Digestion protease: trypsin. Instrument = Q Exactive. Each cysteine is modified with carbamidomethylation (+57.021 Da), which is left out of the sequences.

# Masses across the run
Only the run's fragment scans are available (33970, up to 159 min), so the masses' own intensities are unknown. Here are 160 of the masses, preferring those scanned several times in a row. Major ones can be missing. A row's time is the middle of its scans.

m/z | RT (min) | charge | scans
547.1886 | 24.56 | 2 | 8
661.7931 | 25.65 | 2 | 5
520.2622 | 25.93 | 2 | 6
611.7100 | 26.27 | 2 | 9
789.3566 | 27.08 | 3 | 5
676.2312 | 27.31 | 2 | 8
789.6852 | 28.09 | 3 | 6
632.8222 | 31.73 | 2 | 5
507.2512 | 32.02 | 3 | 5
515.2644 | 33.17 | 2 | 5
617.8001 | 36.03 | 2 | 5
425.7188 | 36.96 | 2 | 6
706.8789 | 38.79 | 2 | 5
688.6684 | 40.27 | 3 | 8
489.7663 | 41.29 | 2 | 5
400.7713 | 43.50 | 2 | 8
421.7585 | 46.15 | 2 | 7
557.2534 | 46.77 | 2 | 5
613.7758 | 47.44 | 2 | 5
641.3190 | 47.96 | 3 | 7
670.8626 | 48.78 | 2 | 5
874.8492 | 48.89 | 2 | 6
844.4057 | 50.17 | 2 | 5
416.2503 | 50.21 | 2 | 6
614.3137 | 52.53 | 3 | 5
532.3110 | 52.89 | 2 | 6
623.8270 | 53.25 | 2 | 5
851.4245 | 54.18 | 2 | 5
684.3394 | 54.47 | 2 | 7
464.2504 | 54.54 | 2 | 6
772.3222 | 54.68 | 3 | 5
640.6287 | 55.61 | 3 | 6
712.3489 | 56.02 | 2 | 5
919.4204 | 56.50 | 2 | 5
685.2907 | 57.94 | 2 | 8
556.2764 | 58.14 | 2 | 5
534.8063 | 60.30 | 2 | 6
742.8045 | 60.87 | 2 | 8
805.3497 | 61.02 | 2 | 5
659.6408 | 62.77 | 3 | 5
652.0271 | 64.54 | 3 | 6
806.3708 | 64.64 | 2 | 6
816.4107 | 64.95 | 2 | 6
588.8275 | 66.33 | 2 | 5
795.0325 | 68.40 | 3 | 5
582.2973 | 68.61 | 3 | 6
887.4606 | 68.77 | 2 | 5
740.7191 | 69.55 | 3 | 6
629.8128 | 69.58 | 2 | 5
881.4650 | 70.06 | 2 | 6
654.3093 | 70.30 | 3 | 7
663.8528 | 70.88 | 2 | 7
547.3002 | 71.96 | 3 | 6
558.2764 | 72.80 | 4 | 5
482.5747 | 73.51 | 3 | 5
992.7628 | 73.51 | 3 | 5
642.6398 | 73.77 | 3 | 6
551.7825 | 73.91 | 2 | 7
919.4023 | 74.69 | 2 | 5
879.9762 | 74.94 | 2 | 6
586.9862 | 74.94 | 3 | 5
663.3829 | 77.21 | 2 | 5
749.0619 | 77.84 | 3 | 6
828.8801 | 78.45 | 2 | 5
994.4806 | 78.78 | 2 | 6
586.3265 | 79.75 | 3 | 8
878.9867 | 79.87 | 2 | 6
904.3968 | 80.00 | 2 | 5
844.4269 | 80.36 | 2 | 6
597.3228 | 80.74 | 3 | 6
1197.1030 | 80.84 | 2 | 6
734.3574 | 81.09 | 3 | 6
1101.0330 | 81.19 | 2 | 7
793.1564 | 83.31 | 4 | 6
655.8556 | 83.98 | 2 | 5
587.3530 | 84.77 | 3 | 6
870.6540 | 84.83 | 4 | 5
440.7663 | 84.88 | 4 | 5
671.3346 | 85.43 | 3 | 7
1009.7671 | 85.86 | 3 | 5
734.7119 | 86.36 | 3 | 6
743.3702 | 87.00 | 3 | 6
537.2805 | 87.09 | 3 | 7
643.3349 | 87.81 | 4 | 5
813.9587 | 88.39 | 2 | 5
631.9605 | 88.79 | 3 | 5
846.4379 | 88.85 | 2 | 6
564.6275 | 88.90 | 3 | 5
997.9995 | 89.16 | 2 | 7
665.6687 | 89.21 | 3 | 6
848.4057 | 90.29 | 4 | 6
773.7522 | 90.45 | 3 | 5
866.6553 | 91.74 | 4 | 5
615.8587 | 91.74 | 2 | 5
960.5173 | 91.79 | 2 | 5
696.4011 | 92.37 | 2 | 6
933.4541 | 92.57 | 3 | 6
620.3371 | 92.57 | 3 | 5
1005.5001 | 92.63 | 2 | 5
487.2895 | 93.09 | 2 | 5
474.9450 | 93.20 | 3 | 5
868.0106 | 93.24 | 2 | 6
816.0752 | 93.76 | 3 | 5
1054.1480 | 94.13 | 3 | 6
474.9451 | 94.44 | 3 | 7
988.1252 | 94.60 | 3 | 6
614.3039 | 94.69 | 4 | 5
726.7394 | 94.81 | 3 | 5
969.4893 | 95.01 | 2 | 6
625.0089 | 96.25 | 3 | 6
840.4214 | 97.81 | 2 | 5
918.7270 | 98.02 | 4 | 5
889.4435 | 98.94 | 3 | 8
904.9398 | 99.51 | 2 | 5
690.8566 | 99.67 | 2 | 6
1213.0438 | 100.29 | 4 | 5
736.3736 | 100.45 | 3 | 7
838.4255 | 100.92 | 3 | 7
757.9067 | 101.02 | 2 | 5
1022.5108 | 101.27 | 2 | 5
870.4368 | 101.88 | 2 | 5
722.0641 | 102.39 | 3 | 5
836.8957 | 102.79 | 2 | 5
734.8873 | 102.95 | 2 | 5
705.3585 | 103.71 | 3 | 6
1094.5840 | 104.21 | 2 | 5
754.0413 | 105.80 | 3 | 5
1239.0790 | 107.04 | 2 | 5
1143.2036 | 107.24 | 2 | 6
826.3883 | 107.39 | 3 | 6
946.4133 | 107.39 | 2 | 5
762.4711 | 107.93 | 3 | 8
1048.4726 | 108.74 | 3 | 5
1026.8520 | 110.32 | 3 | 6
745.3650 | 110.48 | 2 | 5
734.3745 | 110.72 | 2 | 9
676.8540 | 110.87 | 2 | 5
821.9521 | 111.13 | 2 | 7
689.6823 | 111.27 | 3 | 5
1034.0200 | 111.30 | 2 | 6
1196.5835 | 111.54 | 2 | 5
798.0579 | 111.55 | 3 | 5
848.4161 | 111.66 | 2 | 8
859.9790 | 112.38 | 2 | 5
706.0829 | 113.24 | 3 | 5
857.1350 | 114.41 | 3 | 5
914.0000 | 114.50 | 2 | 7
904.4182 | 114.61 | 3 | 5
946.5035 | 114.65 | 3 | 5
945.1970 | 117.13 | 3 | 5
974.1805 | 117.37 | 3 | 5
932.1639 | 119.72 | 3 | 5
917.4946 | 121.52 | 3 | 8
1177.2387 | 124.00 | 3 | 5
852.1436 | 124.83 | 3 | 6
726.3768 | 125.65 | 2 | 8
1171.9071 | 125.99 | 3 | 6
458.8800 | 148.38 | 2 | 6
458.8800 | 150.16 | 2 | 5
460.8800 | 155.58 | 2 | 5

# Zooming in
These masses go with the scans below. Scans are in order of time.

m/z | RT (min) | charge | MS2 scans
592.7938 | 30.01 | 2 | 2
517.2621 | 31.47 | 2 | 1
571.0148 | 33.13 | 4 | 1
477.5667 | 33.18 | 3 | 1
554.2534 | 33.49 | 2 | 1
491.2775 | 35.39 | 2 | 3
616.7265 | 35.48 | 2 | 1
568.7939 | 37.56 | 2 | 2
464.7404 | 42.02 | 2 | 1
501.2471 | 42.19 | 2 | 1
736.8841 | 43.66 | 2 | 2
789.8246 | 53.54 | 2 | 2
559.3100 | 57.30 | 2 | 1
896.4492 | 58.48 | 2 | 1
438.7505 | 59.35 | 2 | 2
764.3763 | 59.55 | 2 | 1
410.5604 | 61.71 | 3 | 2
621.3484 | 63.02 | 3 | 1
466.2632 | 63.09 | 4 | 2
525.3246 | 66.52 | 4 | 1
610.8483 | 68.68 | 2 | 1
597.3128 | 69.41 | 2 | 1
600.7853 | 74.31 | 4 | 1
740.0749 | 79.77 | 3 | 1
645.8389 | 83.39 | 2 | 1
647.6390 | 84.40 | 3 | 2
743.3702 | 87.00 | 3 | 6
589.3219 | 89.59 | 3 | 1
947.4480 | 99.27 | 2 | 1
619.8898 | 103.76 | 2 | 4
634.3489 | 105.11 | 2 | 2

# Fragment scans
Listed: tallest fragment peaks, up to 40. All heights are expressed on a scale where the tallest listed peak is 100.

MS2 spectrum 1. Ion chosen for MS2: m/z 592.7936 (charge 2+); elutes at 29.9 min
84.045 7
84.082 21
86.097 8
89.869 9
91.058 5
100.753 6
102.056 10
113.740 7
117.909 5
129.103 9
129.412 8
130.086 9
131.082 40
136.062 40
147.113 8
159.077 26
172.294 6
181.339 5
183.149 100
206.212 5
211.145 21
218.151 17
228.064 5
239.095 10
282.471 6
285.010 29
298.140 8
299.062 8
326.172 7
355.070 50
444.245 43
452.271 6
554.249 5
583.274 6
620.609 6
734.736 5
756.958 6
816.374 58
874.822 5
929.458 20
Peak assignments: 147.113 is y1 +K; 218.151 is y2 +A; 444.245 is y4 +PE; 816.374 is y7 +DEQ; 929.458 is y8 +I; 159.077 is b2 +SA; 129.103 is y1-18; 130.086 is y1-17; 131.082 is a2; 298.140 is int PEA; 326.172 is int PID; 583.274 is int PIDEQ; 84.045 is imm. E-18; 84.082 is imm. K-17; 86.097 is imm. L/I; 102.056 is imm. E
Sequences that fit:
1) SAPIDEQPEAK, 0.99

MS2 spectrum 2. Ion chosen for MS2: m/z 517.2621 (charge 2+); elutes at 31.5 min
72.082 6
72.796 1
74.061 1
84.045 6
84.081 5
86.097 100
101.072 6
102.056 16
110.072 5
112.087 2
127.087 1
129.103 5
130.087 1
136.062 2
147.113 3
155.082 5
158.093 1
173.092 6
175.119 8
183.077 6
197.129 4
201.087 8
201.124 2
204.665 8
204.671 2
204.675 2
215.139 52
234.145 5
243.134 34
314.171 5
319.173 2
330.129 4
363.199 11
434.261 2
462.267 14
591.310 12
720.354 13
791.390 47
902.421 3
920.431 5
Peak assignments: 175.119 is y1 +R; 363.199 is y3 +ST; 462.267 is y4 +V; 591.310 is y5 +E; 720.354 is y6 +E; 791.390 is y7 +A; 920.431 is y8 +E; 243.134 is b2 +LE; 314.171 is b3 +A; 158.093 is y1-17; 902.421 is y8-18; 215.139 is a2; 173.092 is int EA-28; 183.077 is int EA-18; 201.087 is int EA; 330.129 is int EAE; 72.082 is imm. V; 74.061 is imm. T; 84.045 is imm. E-18; 86.097 is imm. L/I; 102.056 is imm. E; 112.087 is imm. R-17
Sequences that fit:
1) LEAEEVSTR, 0.99

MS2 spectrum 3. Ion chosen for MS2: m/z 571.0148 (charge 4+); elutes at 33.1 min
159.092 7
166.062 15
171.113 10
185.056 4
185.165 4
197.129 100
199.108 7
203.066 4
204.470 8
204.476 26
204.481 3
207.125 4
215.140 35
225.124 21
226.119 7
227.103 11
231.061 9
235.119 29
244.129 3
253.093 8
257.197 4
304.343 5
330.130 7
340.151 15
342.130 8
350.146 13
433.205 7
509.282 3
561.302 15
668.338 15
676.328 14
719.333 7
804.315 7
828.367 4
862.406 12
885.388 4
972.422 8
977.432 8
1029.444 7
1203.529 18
Peak assignments: 561.302 is y4; 676.328 is y5 +D; 862.406 is y6 +W; 977.432 is y7 +D; 1203.529 is y9 +PE; 225.124 is b2-18; 340.151 is b3-18; 804.315 is b7-18; 215.140 is a2; 342.130 is int PED; 350.146 is int DPH; 509.282 is int HDKK; 159.092 is imm. W
Sequences that fit:
1) EIDDPHDKKPEDWDEREK, 0.90
Another precursor seems to contribute: LGSGCSSYVGR [z=2] - 171.113 is b2; 668.338 is y6; 828.367 is y7; 885.388 is y8; 972.422 is y9; 1029.444 is y10

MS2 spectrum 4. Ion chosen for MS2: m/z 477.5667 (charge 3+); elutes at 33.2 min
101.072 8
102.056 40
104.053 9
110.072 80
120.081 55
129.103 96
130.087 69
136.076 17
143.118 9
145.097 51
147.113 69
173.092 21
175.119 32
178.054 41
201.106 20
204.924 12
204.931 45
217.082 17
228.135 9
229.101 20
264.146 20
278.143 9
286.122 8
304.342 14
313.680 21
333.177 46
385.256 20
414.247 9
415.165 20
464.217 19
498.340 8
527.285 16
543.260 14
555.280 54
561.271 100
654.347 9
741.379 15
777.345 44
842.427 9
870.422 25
Peak assignments: 147.113 is y1 +K; 333.177 is y3 +GE; 464.217 is y4 +M; 561.271 is y5 +P; 777.345 is y7 +SE; 555.280 is b4; 278.143 is b4^2; 654.347 is b5 +V; 741.379 is b6 +S; 870.422 is b7 +E; 129.103 is y1-18; 130.087 is y1-17; 543.260 is y5-18; 527.285 is a4; 842.427 is a7; 201.106 is int PM-28; 217.082 is int SE; 229.101 is int PM; 286.122 is int PMG; 415.165 is int EPMG; 102.056 is imm. E; 104.053 is imm. M; 110.072 is imm. H; 120.081 is imm. F
Sequences that fit:
1) HRNFVSEPMGEK, 0.99

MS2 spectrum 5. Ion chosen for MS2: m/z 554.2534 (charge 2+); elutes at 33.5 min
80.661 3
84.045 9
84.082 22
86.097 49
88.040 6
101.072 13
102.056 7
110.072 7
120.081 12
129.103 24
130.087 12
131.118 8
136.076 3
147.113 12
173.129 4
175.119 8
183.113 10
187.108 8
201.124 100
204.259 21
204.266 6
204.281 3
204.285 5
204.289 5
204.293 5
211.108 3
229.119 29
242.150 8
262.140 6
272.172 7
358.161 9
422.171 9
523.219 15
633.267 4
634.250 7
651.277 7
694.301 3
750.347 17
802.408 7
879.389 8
Peak assignments: 147.113 is y1 +K; 262.140 is y2 +D; 422.171 is y3 +C; 523.219 is y4 +T; 651.277 is y5 +Q; 750.347 is y6 +V; 879.389 is y7 +E; 229.119 is b2 +DL; 358.161 is b3 +E; 129.103 is y1-18; 130.087 is y1-17; 633.267 is y5-18; 634.250 is y5-17; 211.108 is b2-18; 88.040 is a1; 201.124 is a2; 84.045 is imm. E-18; 84.082 is imm. K-17; 86.097 is imm. L/I; 101.072 is imm. Q; 102.056 is imm. E
Sequences that fit:
1) DLEVQTCDK, 0.99

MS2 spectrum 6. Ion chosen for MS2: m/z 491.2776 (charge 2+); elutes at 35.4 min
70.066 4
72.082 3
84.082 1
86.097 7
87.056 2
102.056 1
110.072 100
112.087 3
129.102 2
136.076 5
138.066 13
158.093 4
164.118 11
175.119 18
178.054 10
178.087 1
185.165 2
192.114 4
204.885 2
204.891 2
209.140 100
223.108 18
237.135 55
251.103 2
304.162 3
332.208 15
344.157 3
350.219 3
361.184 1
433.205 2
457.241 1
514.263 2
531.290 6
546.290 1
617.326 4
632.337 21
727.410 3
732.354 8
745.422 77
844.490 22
Peak assignments: 175.119 is y1 +R; 304.162 is y2 +E; 361.184 is y3 +G; 531.290 is y5 +GL; 632.337 is y6 +T; 745.422 is y7 +L; 844.490 is y8 +V; 237.135 is b2 +HV; 350.219 is b3 +L; 158.093 is y1-17; 344.157 is y3-17; 457.241 is y4-17; 514.263 is y5-17; 727.410 is y7-18; 332.208 is b3-18; 209.140 is a2; 72.082 is imm. V; 86.097 is imm. L/I; 102.056 is imm. E; 110.072 is imm. H; 112.087 is imm. R-17
Sequences that fit:
1) HVLTGLGER, 0.99

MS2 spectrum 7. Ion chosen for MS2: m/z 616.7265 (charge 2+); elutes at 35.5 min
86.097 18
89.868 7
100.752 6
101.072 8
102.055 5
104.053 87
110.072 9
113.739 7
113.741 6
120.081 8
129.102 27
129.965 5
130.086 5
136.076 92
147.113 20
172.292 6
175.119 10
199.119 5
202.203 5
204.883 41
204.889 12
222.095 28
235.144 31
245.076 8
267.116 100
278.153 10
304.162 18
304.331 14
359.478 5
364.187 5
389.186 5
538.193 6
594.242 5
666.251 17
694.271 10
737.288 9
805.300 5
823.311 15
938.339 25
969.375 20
Peak assignments: 147.113 is y1 +K; 278.153 is y2 +M; 694.271 is y6; 823.311 is y7 +E; 938.339 is y8 +D; 129.102 is y1-18; 130.086 is y1-17; 389.186 is y3-18; 805.300 is y7-18; 267.116 is a2; 245.076 is int DE; 102.055 is imm. E; 104.053 is imm. M; 136.076 is imm. Y
Sequences that fit:
1) MYDEGDDEMK, 0.99

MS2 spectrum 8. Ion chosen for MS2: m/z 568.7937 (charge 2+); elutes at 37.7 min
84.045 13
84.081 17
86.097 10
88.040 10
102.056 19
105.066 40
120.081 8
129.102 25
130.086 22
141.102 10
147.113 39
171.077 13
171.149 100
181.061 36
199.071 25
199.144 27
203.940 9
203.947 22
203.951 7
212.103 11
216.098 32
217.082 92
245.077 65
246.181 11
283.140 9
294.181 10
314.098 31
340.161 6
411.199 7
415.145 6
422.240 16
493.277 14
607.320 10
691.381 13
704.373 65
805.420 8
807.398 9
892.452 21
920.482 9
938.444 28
Peak assignments: 147.113 is y1 +K; 246.181 is y2 +V; 691.381 is y6; 938.444 is y8 +SC; 199.144 is b2 +VV; 129.102 is y1-18; 130.086 is y1-17; 171.149 is a2; 84.081 is imm. K-17
Sequences that fit:
1) VVSCSCVVVK, 0.90

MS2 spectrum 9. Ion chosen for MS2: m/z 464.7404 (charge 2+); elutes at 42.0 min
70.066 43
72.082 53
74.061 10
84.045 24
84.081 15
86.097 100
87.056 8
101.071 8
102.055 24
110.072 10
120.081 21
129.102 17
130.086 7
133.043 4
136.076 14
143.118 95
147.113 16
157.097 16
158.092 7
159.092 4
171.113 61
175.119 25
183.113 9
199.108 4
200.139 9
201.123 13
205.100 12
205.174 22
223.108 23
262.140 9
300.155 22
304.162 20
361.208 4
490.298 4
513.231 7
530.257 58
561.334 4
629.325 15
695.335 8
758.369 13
Peak assignments: 175.119 is y1 +R; 304.162 is y2 +E; 530.257 is y4 +PE; 629.325 is y5 +V; 758.369 is y6 +E; 171.113 is b2 +GL; 300.155 is b3 +E; 158.092 is y1-17; 513.231 is y4-17; 143.118 is a2; 70.066 is imm. P; 72.082 is imm. V; 84.045 is imm. E-18; 86.097 is imm. L/I; 102.055 is imm. E
Sequences that fit:
1) GLEVPEER, 0.80

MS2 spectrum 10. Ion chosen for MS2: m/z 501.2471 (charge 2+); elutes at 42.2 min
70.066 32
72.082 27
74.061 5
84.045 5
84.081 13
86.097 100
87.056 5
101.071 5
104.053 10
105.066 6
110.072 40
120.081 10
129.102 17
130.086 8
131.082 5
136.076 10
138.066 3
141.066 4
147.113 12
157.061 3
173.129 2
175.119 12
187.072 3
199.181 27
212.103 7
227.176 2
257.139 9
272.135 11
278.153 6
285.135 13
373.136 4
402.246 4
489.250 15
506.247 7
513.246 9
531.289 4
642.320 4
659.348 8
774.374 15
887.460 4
Peak assignments: 147.113 is y1 +K; 278.153 is y2 +M; 489.250 is y4 +PN; 285.135 is b2 +HF; 513.246 is b4 +LD; 129.102 is y1-18; 130.086 is y1-17; 257.139 is a2; 212.103 is int PN; 70.066 is imm. P; 84.081 is imm. K-17; 86.097 is imm. L/I; 87.056 is imm. N; 104.053 is imm. M; 110.072 is imm. H; 120.081 is imm. F
Sequences that fit:
1) HFLDPNMK, 0.98

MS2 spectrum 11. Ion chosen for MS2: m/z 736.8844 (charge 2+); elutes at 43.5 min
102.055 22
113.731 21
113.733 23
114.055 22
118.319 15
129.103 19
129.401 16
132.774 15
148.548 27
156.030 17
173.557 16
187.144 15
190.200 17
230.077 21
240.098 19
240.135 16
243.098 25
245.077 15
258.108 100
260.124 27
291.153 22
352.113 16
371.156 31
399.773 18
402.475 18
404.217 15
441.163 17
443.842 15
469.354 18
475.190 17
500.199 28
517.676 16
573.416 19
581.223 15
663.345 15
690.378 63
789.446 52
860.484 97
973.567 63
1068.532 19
Peak assignments: 690.378 is y6; 789.446 is y7 +V; 860.484 is y8 +A; 973.567 is y9 +I; 114.055 is b1 +(ac)-A; 243.098 is b2 +E; 371.156 is b3 +Q; 500.199 is b4 +E; 129.103 is y1-18; 102.055 is imm. E
Sequences that fit:
1) (ac)-AEQEIAVGETQKK, 0.99

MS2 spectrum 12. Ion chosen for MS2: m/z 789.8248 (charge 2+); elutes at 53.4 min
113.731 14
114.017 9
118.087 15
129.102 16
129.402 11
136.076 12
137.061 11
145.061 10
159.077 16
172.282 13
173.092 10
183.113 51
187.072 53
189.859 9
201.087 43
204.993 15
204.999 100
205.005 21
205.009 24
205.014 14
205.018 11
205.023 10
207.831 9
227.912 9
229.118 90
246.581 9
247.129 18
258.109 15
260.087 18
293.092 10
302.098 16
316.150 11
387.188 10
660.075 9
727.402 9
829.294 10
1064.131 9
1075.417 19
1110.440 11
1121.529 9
Peak assignments: 118.087 is y1 +V; 247.129 is y2 +E; 145.061 is b2 +SG; 260.087 is b3 +D; 1075.417 is b12; 229.118 is y2-18; 829.294 is b10-18; 258.109 is int AGE; 302.098 is int EGD; 316.150 is int SLD; 387.188 is int DASL
Sequences that fit:
1) SGDAGEGDASLDADAEV, 0.90

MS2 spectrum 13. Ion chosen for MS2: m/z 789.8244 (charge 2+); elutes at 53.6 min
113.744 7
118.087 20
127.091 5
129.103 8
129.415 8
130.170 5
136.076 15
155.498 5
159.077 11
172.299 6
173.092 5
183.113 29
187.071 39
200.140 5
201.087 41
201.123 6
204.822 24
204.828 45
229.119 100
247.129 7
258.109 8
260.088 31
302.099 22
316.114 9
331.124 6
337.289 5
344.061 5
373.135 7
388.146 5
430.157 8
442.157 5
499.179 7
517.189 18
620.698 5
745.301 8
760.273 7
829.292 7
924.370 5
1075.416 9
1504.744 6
The same precursor as scan 12 and at about the same time. The peaks in common include that scan's b3, b12, y1 and y2.
Peak assignments: 118.087 is y1 +V; 247.129 is y2 +E; 260.088 is b3 +SGD; 331.124 is b4 +A; 388.146 is b5 +G; 517.189 is b6 +E; 760.273 is b9 +GDA; 1075.416 is b12 +SLD; 229.119 is y2-18; 499.179 is b6-18; 829.292 is b10-18; 258.109 is int AGE; 302.099 is int EGD; 316.114 is int DAE; 373.135 is int DAGE
Sequences that fit:
1) SGDAGEGDASLDADAEV, 0.99

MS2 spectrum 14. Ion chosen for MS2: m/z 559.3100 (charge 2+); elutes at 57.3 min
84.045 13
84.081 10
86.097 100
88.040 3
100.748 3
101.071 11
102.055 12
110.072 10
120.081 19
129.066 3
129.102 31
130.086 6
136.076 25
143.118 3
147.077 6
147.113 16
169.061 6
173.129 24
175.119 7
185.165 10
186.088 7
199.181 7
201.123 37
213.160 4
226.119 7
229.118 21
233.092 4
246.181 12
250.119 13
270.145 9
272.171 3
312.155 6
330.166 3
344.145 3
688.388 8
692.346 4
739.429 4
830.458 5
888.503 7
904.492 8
Peak assignments: 147.113 is y1 +K; 246.181 is y2 +V; 830.458 is y7; 129.102 is y1-18; 130.086 is y1-17; 270.145 is b3-18; 147.077 is a2; 84.045 is imm. E-18; 84.081 is imm. K-17; 86.097 is imm. L/I; 88.040 is imm. D; 102.055 is imm. E
Sequences that fit:
1) SSIIEINDVK, 0.65
2) VETVDDLVVK at M+1, 0.15
More than one sequence is compatible with the scan.

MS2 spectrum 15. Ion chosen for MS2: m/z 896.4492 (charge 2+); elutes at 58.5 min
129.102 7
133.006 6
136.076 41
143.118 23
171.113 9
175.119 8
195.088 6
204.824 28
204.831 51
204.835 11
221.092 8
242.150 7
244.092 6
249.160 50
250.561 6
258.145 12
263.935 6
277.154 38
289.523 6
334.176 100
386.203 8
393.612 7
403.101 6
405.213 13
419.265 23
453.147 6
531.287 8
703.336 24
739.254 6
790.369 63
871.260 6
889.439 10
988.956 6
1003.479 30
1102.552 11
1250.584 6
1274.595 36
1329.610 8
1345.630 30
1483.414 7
Peak assignments: 531.287 is y4; 703.336 is y6 +GD; 790.369 is y7 +S; 889.439 is y8 +V; 1003.479 is y9 +N; 1102.552 is y10 +V; 1274.595 is y12 +GD; 1345.630 is y13 +A; 277.154 is b2 +LY; 334.176 is b3 +G; 129.102 is y1-18; 258.145 is y2-17; 386.203 is y3-17; 249.160 is a2; 143.118 is int GI-28; 171.113 is int GI; 221.092 is int YG; 242.150 is int GIA; 244.092 is int DQ; 405.213 is int YGIA; 136.076 is imm. Y
Sequences that fit:
1) LYGIAGDVNVSGDQQQK, 0.99

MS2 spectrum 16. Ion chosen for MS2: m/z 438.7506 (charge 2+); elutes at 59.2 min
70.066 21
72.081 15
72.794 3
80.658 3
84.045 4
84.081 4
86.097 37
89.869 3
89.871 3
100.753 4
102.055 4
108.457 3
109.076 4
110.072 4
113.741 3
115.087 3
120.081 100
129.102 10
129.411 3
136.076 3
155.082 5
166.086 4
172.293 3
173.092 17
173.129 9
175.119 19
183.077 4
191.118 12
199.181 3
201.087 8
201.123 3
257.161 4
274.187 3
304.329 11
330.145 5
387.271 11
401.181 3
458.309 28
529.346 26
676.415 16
Peak assignments: 175.119 is y1 +R; 274.187 is y2 +V; 387.271 is y3 +L; 458.309 is y4 +A; 529.346 is y5 +A; 676.415 is y6 +F; 201.087 is b2 +EA; 257.161 is y2-17; 183.077 is b2-18; 330.145 is b3-18; 401.181 is b4-18; 102.055 is a1; 173.092 is a2; 72.081 is imm. V; 84.045 is imm. E-18; 86.097 is imm. L/I; 120.081 is imm. F
Sequences that fit:
1) EAFAALVR, 0.99

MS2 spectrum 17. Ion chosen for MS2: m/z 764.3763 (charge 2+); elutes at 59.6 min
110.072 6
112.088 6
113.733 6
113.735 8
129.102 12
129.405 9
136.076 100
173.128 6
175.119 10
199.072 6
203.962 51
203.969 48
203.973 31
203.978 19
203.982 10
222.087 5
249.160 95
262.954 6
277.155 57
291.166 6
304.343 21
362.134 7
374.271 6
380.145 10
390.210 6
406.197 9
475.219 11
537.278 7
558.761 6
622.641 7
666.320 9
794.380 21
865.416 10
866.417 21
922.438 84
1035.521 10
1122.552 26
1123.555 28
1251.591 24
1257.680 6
Peak assignments: 175.119 is y1 +R; 390.210 is y3 +SQ; 537.278 is y4 +F; 666.320 is y5 +E; 794.380 is y6 +Q; 865.416 is y7 +A; 922.438 is y8 +G; 1035.521 is y9 +I; 1122.552 is y10 +S; 1251.591 is y11 +E; 277.155 is b2 +LY; 406.197 is b3 +E; 475.219 is b4-18; 249.160 is a2; 362.134 is int YES-18; 380.145 is int YES; 112.088 is imm. R-17; 136.076 is imm. Y; 1123.555 is y10 isotope
Sequences that fit:
1) LYESIGAQEFSQR, 0.99

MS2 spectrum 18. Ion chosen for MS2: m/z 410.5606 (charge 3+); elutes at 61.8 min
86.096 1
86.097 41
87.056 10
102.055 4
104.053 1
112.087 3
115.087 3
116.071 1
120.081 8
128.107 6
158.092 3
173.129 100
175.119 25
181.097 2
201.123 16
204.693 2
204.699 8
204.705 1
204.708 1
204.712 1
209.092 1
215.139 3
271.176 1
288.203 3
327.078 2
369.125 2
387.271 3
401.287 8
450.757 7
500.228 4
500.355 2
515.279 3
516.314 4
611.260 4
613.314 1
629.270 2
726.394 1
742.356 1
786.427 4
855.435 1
Peak assignments: 175.119 is y1 +R; 288.203 is y2 +I; 401.287 is y3 +L; 516.314 is y4 +D; 450.757 is y7^2 +PMR; 515.279 is y8^2 +E; 201.123 is b2 +SL; 158.092 is y1-17; 271.176 is y2-17; 786.427 is y6-17; 173.129 is a2; 500.228 is int PMRD; 613.314 is int PMRDL; 726.394 is int PMRDLI; 86.097 is imm. L/I; 102.055 is imm. E; 104.053 is imm. M; 112.087 is imm. R-17
Sequences that fit:
1) SLEPMRDLIR, 0.99

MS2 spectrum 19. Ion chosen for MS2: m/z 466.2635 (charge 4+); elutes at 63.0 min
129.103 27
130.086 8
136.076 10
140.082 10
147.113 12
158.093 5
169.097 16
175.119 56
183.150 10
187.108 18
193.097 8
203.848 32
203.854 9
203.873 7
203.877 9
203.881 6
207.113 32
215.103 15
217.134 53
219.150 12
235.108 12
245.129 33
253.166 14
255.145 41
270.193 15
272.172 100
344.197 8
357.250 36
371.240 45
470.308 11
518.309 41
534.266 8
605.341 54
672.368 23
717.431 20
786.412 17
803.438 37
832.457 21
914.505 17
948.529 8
Peak assignments: 175.119 is y1 +R; 272.172 is y2 +P; 371.240 is y3 +V; 518.309 is y4 +F; 605.341 is y5 +S; 948.529 is y8 +PFV; 270.193 is b2 +LR; 470.308 is b4 +VT; 672.368 is b6 +SD; 786.412 is b7 +N; 914.505 is b8 +K; 158.093 is y1-17; 255.145 is y2-17; 344.197 is y6-17^2; 253.166 is b2-17; 169.097 is int VS-18; 187.108 is int VS; 207.113 is int SF-28; 217.134 is int PF-28; 235.108 is int SF; 245.129 is int PF
Sequences that fit:
1) LRVTSDNKPFVSFVPR, 0.99

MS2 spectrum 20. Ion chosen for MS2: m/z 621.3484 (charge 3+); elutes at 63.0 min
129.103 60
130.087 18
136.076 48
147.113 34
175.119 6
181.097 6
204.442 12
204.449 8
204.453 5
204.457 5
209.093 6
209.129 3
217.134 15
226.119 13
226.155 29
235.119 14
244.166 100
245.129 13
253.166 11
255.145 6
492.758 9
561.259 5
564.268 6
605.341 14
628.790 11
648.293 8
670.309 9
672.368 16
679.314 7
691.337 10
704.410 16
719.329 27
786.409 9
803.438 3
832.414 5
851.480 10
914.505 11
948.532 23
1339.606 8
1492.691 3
The same neutral mass as scan 19, in a different charge state and at about the same time. The peaks in common include that scan's b6, b7, b8, y1, y5 and y8.
Peak assignments: 175.119 is y1 +R; 605.341 is y5; 704.410 is y6 +V; 851.480 is y7 +F; 948.532 is y8 +P; 672.368 is b6; 786.409 is b7 +N; 914.505 is b8 +K; 255.145 is y2-17; 253.166 is b2-17
Sequences that fit:
1) LRVTSDNKPFVSFVPR, 0.90

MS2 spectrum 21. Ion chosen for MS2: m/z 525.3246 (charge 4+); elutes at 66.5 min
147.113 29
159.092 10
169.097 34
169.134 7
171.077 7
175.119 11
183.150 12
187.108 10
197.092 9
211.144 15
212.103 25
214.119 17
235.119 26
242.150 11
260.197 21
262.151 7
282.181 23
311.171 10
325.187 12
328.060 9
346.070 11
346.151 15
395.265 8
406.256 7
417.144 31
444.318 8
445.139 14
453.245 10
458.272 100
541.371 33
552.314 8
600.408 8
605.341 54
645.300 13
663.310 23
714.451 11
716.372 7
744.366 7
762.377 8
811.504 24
Peak assignments: 147.113 is y1 +K; 260.197 is y2 +L; 444.318 is y4 +AI; 541.371 is y5 +P; 214.119 is b2 +VN; 311.171 is b3 +P; 197.092 is b2-17
Sequences that fit:
1) VNPLVKPRPPSATSIPAILK, 0.90

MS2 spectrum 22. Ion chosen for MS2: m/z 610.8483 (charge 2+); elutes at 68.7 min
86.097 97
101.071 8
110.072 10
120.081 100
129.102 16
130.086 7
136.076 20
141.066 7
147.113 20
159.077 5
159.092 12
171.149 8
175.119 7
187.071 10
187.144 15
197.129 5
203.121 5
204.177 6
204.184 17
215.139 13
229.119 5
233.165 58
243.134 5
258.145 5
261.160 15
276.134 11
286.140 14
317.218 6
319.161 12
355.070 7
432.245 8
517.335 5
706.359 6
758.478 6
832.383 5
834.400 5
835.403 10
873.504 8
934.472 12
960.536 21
Peak assignments: 147.113 is y1 +K; 317.218 is y3 +AV; 517.335 is y5 +TV; 758.478 is y8 +GAL; 873.504 is y9 +D; 960.536 is y10 +S; 261.160 is b2 +LF; 129.102 is y1-18; 130.086 is y1-17; 233.165 is a2; 187.144 is int LT-28; 197.129 is int LT-18; 215.139 is int LT; 86.097 is imm. L/I; 120.081 is imm. F
Sequences that fit:
1) LFSDGALTVAVK, 0.99
Another precursor seems to contribute: ADVVESWIGDK [z=2] - 187.071 is b2; 286.140 is b3; 319.161 is y3; 432.245 is y4; 834.400 is y7

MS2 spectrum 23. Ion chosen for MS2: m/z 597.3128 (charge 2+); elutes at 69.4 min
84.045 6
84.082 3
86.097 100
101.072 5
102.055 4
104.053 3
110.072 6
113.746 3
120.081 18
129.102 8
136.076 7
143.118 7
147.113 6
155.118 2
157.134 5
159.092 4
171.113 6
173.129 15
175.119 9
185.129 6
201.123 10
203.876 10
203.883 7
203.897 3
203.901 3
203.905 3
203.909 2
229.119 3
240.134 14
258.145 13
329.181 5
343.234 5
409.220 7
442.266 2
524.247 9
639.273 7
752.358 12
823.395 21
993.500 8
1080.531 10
Peak assignments: 175.119 is y1 +R; 409.220 is y3 +FS; 524.247 is y4 +D; 639.273 is y5 +D; 752.358 is y6 +I; 823.395 is y7 +A; 993.500 is y9 +GL; 1080.531 is y10 +S; 201.123 is b2 +IS; 258.145 is b3 +G; 442.266 is b5 +LA; 240.134 is b3-18; 173.129 is a2; 143.118 is int GL-28; 157.134 is int LA-28; 171.113 is int GL; 185.129 is int LA; 229.119 is int ID; 329.181 is int SGLA; 86.097 is imm. L/I; 120.081 is imm. F
Sequences that fit:
1) ISGLAIDDFSR, 0.99

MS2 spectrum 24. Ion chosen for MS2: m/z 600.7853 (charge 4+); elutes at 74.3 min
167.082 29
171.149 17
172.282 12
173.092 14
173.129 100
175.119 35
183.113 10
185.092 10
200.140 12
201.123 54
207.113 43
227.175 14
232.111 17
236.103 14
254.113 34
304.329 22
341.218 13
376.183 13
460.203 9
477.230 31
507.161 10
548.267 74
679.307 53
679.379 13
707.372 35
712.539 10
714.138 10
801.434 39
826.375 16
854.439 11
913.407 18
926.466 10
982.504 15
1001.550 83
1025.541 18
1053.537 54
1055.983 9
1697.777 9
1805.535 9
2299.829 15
Peak assignments: 376.183 is y3 +NDK; 477.230 is y4 +T; 548.267 is y5 +A; 679.307 is y6 +M; 826.375 is y7 +F; 913.407 is y8 +S; 707.372 is b6; 854.439 is b7 +F; 982.504 is b8 +Q; 1053.537 is b9 +A; 460.203 is y4-17; 232.111 is b3-17^2; 679.379 is a6; 1025.541 is a9
Sequences that fit:
1) RHWGGIFQAPSSYSFMATNDK, 0.99

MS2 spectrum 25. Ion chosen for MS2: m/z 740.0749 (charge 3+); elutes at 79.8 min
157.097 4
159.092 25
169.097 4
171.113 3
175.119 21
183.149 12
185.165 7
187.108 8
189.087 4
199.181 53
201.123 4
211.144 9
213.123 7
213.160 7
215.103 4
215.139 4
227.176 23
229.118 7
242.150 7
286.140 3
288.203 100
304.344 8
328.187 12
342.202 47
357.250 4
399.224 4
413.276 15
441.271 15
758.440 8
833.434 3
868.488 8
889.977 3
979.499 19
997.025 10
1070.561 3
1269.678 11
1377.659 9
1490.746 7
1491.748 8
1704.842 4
Peak assignments: 175.119 is y1 +R; 288.203 is y2 +L; 868.488 is y8; 227.176 is b2 +II; 342.202 is b3 +N(deam); 441.271 is b4 +V; 199.181 is a2; 413.276 is a4; 171.113 is int IG; 183.149 is int PI-28; 185.165 is int VI-28; 187.108 is int N(deam)V-28; 201.123 is int IN(deam)-28; 211.144 is int PI; 213.160 is int VI; 215.103 is int N(deam)V; 229.118 is int IN(deam); 328.187 is int IN(deam)V; 399.224 is int VIGE
Sequences that fit:
1) IIN(deam)VIGEPIDERGPIPTDLR, 0.85

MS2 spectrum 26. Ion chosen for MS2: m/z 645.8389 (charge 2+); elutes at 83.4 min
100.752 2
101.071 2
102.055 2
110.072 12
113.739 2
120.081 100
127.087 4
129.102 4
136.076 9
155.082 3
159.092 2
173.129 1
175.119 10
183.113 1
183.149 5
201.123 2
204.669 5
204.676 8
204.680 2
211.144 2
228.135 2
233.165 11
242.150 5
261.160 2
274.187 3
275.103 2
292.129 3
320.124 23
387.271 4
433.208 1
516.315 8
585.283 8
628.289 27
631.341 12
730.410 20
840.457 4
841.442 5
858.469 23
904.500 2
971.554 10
Peak assignments: 175.119 is y1 +R; 274.187 is y2 +V; 387.271 is y3 +L; 516.315 is y4 +E; 631.341 is y5 +D; 730.410 is y6 +V; 858.469 is y7 +Q; 971.554 is y8 +L; 320.124 is b3 +DGF; 433.208 is b4 +L; 840.457 is y7-18; 841.442 is y7-17; 292.129 is a3; 228.135 is int QV; 233.165 is int FL-28; 242.150 is int LQ; 261.160 is int FL; 101.071 is imm. Q; 102.055 is imm. E; 120.081 is imm. F
Sequences that fit:
1) DGFLQVDELVR, 0.99

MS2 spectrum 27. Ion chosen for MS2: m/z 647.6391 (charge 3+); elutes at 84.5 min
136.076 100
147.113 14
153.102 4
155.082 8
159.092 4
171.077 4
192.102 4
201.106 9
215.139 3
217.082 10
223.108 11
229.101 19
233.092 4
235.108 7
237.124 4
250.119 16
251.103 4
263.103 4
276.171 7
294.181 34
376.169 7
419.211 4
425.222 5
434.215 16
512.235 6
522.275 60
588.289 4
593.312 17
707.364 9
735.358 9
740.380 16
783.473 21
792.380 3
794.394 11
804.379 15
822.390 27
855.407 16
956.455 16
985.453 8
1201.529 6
Peak assignments: 147.113 is y1 +K; 294.181 is y2 +F; 425.222 is y3 +M; 522.275 is y4 +P; 593.312 is y5 +A; 740.380 is y6 +F; 855.407 is y7 +D; 956.455 is y8 +T; 434.215 is b3 +NYR; 588.289 is b5 +PG; 735.358 is b6 +F; 822.390 is b7 +S; 985.453 is b8 +Y; 1201.529 is b10 +TD; 276.171 is y2-18; 804.379 is b7-18; 250.119 is a2; 707.364 is a6; 794.394 is a7; 155.082 is int PG; 201.106 is int PM-28; 217.082 is int TD; 223.108 is int SY-28; 229.101 is int PM; 233.092 is int SY-18; 235.108 is int FS; 251.103 is int SY; 263.103 is int DF; 376.169 is int PMF; 136.076 is imm. Y
Sequences that fit:
1) NYRPGFSYTDFAPMFK, 0.99

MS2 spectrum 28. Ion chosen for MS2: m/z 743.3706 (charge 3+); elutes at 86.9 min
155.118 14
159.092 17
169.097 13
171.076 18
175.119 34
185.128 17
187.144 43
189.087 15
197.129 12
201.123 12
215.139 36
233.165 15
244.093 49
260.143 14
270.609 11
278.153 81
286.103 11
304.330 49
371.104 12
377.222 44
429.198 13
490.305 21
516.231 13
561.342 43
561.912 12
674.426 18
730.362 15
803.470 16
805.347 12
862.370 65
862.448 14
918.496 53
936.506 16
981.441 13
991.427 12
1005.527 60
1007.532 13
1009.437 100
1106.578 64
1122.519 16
Peak assignments: 278.153 is y2 +MK; 377.222 is y3 +V; 490.305 is y4 +L; 561.342 is y5 +A; 674.426 is y6 +L; 803.470 is y7 +E; 918.496 is y8 +D; 1005.527 is y9 +S; 1106.578 is y10 +T; 805.347 is b7; 862.370 is b8 +G; 1009.437 is b9 +F; 1122.519 is b10 +I; 260.143 is y2-18; 991.427 is b9-18; 981.441 is a9; 171.076 is int TS-18; 185.128 is int LA; 187.144 is int IT-28; 189.087 is int TS; 197.129 is int IT-18; 215.139 is int IT; 244.093 is int DQ; 429.198 is int DELA
Sequences that fit:
1) KFDQNGDGFITSDELALVMK, 0.99

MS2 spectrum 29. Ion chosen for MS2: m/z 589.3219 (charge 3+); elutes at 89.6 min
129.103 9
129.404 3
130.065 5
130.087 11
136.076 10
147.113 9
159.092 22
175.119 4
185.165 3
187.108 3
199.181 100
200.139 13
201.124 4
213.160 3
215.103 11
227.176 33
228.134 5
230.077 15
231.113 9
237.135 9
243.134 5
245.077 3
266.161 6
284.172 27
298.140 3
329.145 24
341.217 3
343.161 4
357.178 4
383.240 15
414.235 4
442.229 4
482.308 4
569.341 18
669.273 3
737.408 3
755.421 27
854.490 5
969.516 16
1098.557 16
Peak assignments: nothing assigned
Sequences that fit: no reliable match

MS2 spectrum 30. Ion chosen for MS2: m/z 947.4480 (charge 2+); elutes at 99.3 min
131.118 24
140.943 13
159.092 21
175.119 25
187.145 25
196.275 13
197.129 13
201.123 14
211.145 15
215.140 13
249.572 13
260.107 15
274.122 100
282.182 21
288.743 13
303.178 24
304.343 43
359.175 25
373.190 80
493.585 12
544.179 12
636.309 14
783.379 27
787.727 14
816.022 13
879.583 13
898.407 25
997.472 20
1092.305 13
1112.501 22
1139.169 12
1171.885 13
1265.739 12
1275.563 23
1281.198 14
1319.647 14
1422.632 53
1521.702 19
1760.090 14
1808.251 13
Peak assignments: 175.119 is y1 +R; 303.178 is y2 +Q; 636.309 is y5 +GFE; 783.379 is y6 +F; 898.407 is y7 +D; 997.472 is y8 +V; 1112.501 is y9 +D; 1275.563 is y10 +Y; 1422.632 is y11 +F; 1521.702 is y12 +V; 274.122 is b2 +LC; 373.190 is b3 +V; 260.107 is int CV; 359.175 is int CVV
Sequences that fit:
1) LCVVFYDVDFGFEQR, 0.99

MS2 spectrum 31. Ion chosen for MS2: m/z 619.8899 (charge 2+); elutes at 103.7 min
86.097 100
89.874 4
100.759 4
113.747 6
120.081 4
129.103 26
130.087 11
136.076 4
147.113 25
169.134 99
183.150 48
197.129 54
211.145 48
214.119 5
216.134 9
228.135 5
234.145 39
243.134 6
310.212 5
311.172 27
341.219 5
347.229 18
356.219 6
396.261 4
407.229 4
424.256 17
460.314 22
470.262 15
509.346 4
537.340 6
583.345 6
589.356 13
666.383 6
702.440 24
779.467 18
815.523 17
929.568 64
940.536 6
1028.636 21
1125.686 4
Peak assignments: 147.113 is y1 +K; 234.145 is y2 +S; 347.229 is y3 +L; 460.314 is y4 +L; 589.356 is y5 +E; 702.440 is y6 +L; 815.523 is y7 +L; 929.568 is y8 +N; 1028.636 is y9 +V; 1125.686 is y10 +P; 211.145 is b2 +LP; 310.212 is b3 +V; 424.256 is b4 +N; 537.340 is b5 +L; 779.467 is b7 +LE; 129.103 is y1-18; 130.087 is y1-17; 216.134 is y2-18; 407.229 is b4-17; 183.150 is a2; 396.261 is a4; 509.346 is a5; 169.134 is int PV-28; 197.129 is int PV; 214.119 is int VN; 228.135 is int NL; 243.134 is int LE; 311.172 is int PVN; 341.219 is int NLL; 356.219 is int LLE; 470.262 is int NLLE; 666.383 is int PVNLLE; 86.097 is imm. L/I
Sequences that fit:
1) LPVNLLELLSK, 0.99

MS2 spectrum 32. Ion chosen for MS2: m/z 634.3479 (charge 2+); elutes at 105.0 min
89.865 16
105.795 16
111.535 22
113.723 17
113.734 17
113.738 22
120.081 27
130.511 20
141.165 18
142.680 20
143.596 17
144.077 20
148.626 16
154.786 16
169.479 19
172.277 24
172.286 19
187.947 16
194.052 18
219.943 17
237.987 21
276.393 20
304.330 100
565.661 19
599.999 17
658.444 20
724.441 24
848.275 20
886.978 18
Peak assignments: 724.441 is y6; 144.077 is a2; 120.081 is imm. F
Sequences that fit:
1) NGLCVLGFFLK, 0.60

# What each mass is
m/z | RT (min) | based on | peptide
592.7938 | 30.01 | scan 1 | SAPIDEQPEAK
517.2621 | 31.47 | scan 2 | LEAEEVSTR
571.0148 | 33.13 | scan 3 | EIDDPHDKKPEDWDEREK
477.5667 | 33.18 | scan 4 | HRNFVSEPMGEK
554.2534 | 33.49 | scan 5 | DLEVQTCDK
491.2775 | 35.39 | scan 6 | HVLTGLGER
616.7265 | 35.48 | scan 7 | MYDEGDDEMK
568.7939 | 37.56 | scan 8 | VVSCSCVVVK
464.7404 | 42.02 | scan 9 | GLEVPEER (uncertain)
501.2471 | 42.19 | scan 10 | HFLDPNMK
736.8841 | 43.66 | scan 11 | (ac)-AEQEIAVGETQKK
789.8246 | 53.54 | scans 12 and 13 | SGDAGEGDASLDADAEV
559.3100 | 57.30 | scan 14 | SSIIEINDVK (uncertain)
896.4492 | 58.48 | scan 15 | LYGIAGDVNVSGDQQQK
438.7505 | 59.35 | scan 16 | EAFAALVR
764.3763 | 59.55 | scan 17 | LYESIGAQEFSQR
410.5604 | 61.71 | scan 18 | SLEPMRDLIR
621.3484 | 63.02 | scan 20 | LRVTSDNKPFVSFVPR
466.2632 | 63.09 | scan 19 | LRVTSDNKPFVSFVPR
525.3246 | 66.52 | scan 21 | VNPLVKPRPPSATSIPAILK
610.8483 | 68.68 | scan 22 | LFSDGALTVAVK
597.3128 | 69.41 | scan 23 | ISGLAIDDFSR
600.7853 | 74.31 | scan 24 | RHWGGIFQAPSSYSFMATNDK
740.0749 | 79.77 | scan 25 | IIN(deam)VIGEPIDERGPIPTDLR
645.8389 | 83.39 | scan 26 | DGFLQVDELVR
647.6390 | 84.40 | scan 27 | NYRPGFSYTDFAPMFK
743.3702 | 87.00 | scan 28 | KFDQNGDGFITSDELALVMK
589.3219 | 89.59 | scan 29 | unassigned
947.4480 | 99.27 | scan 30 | LCVVFYDVDFGFEQR
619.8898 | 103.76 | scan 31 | LPVNLLELLSK
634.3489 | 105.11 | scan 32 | NGLCVLGFFLK (uncertain)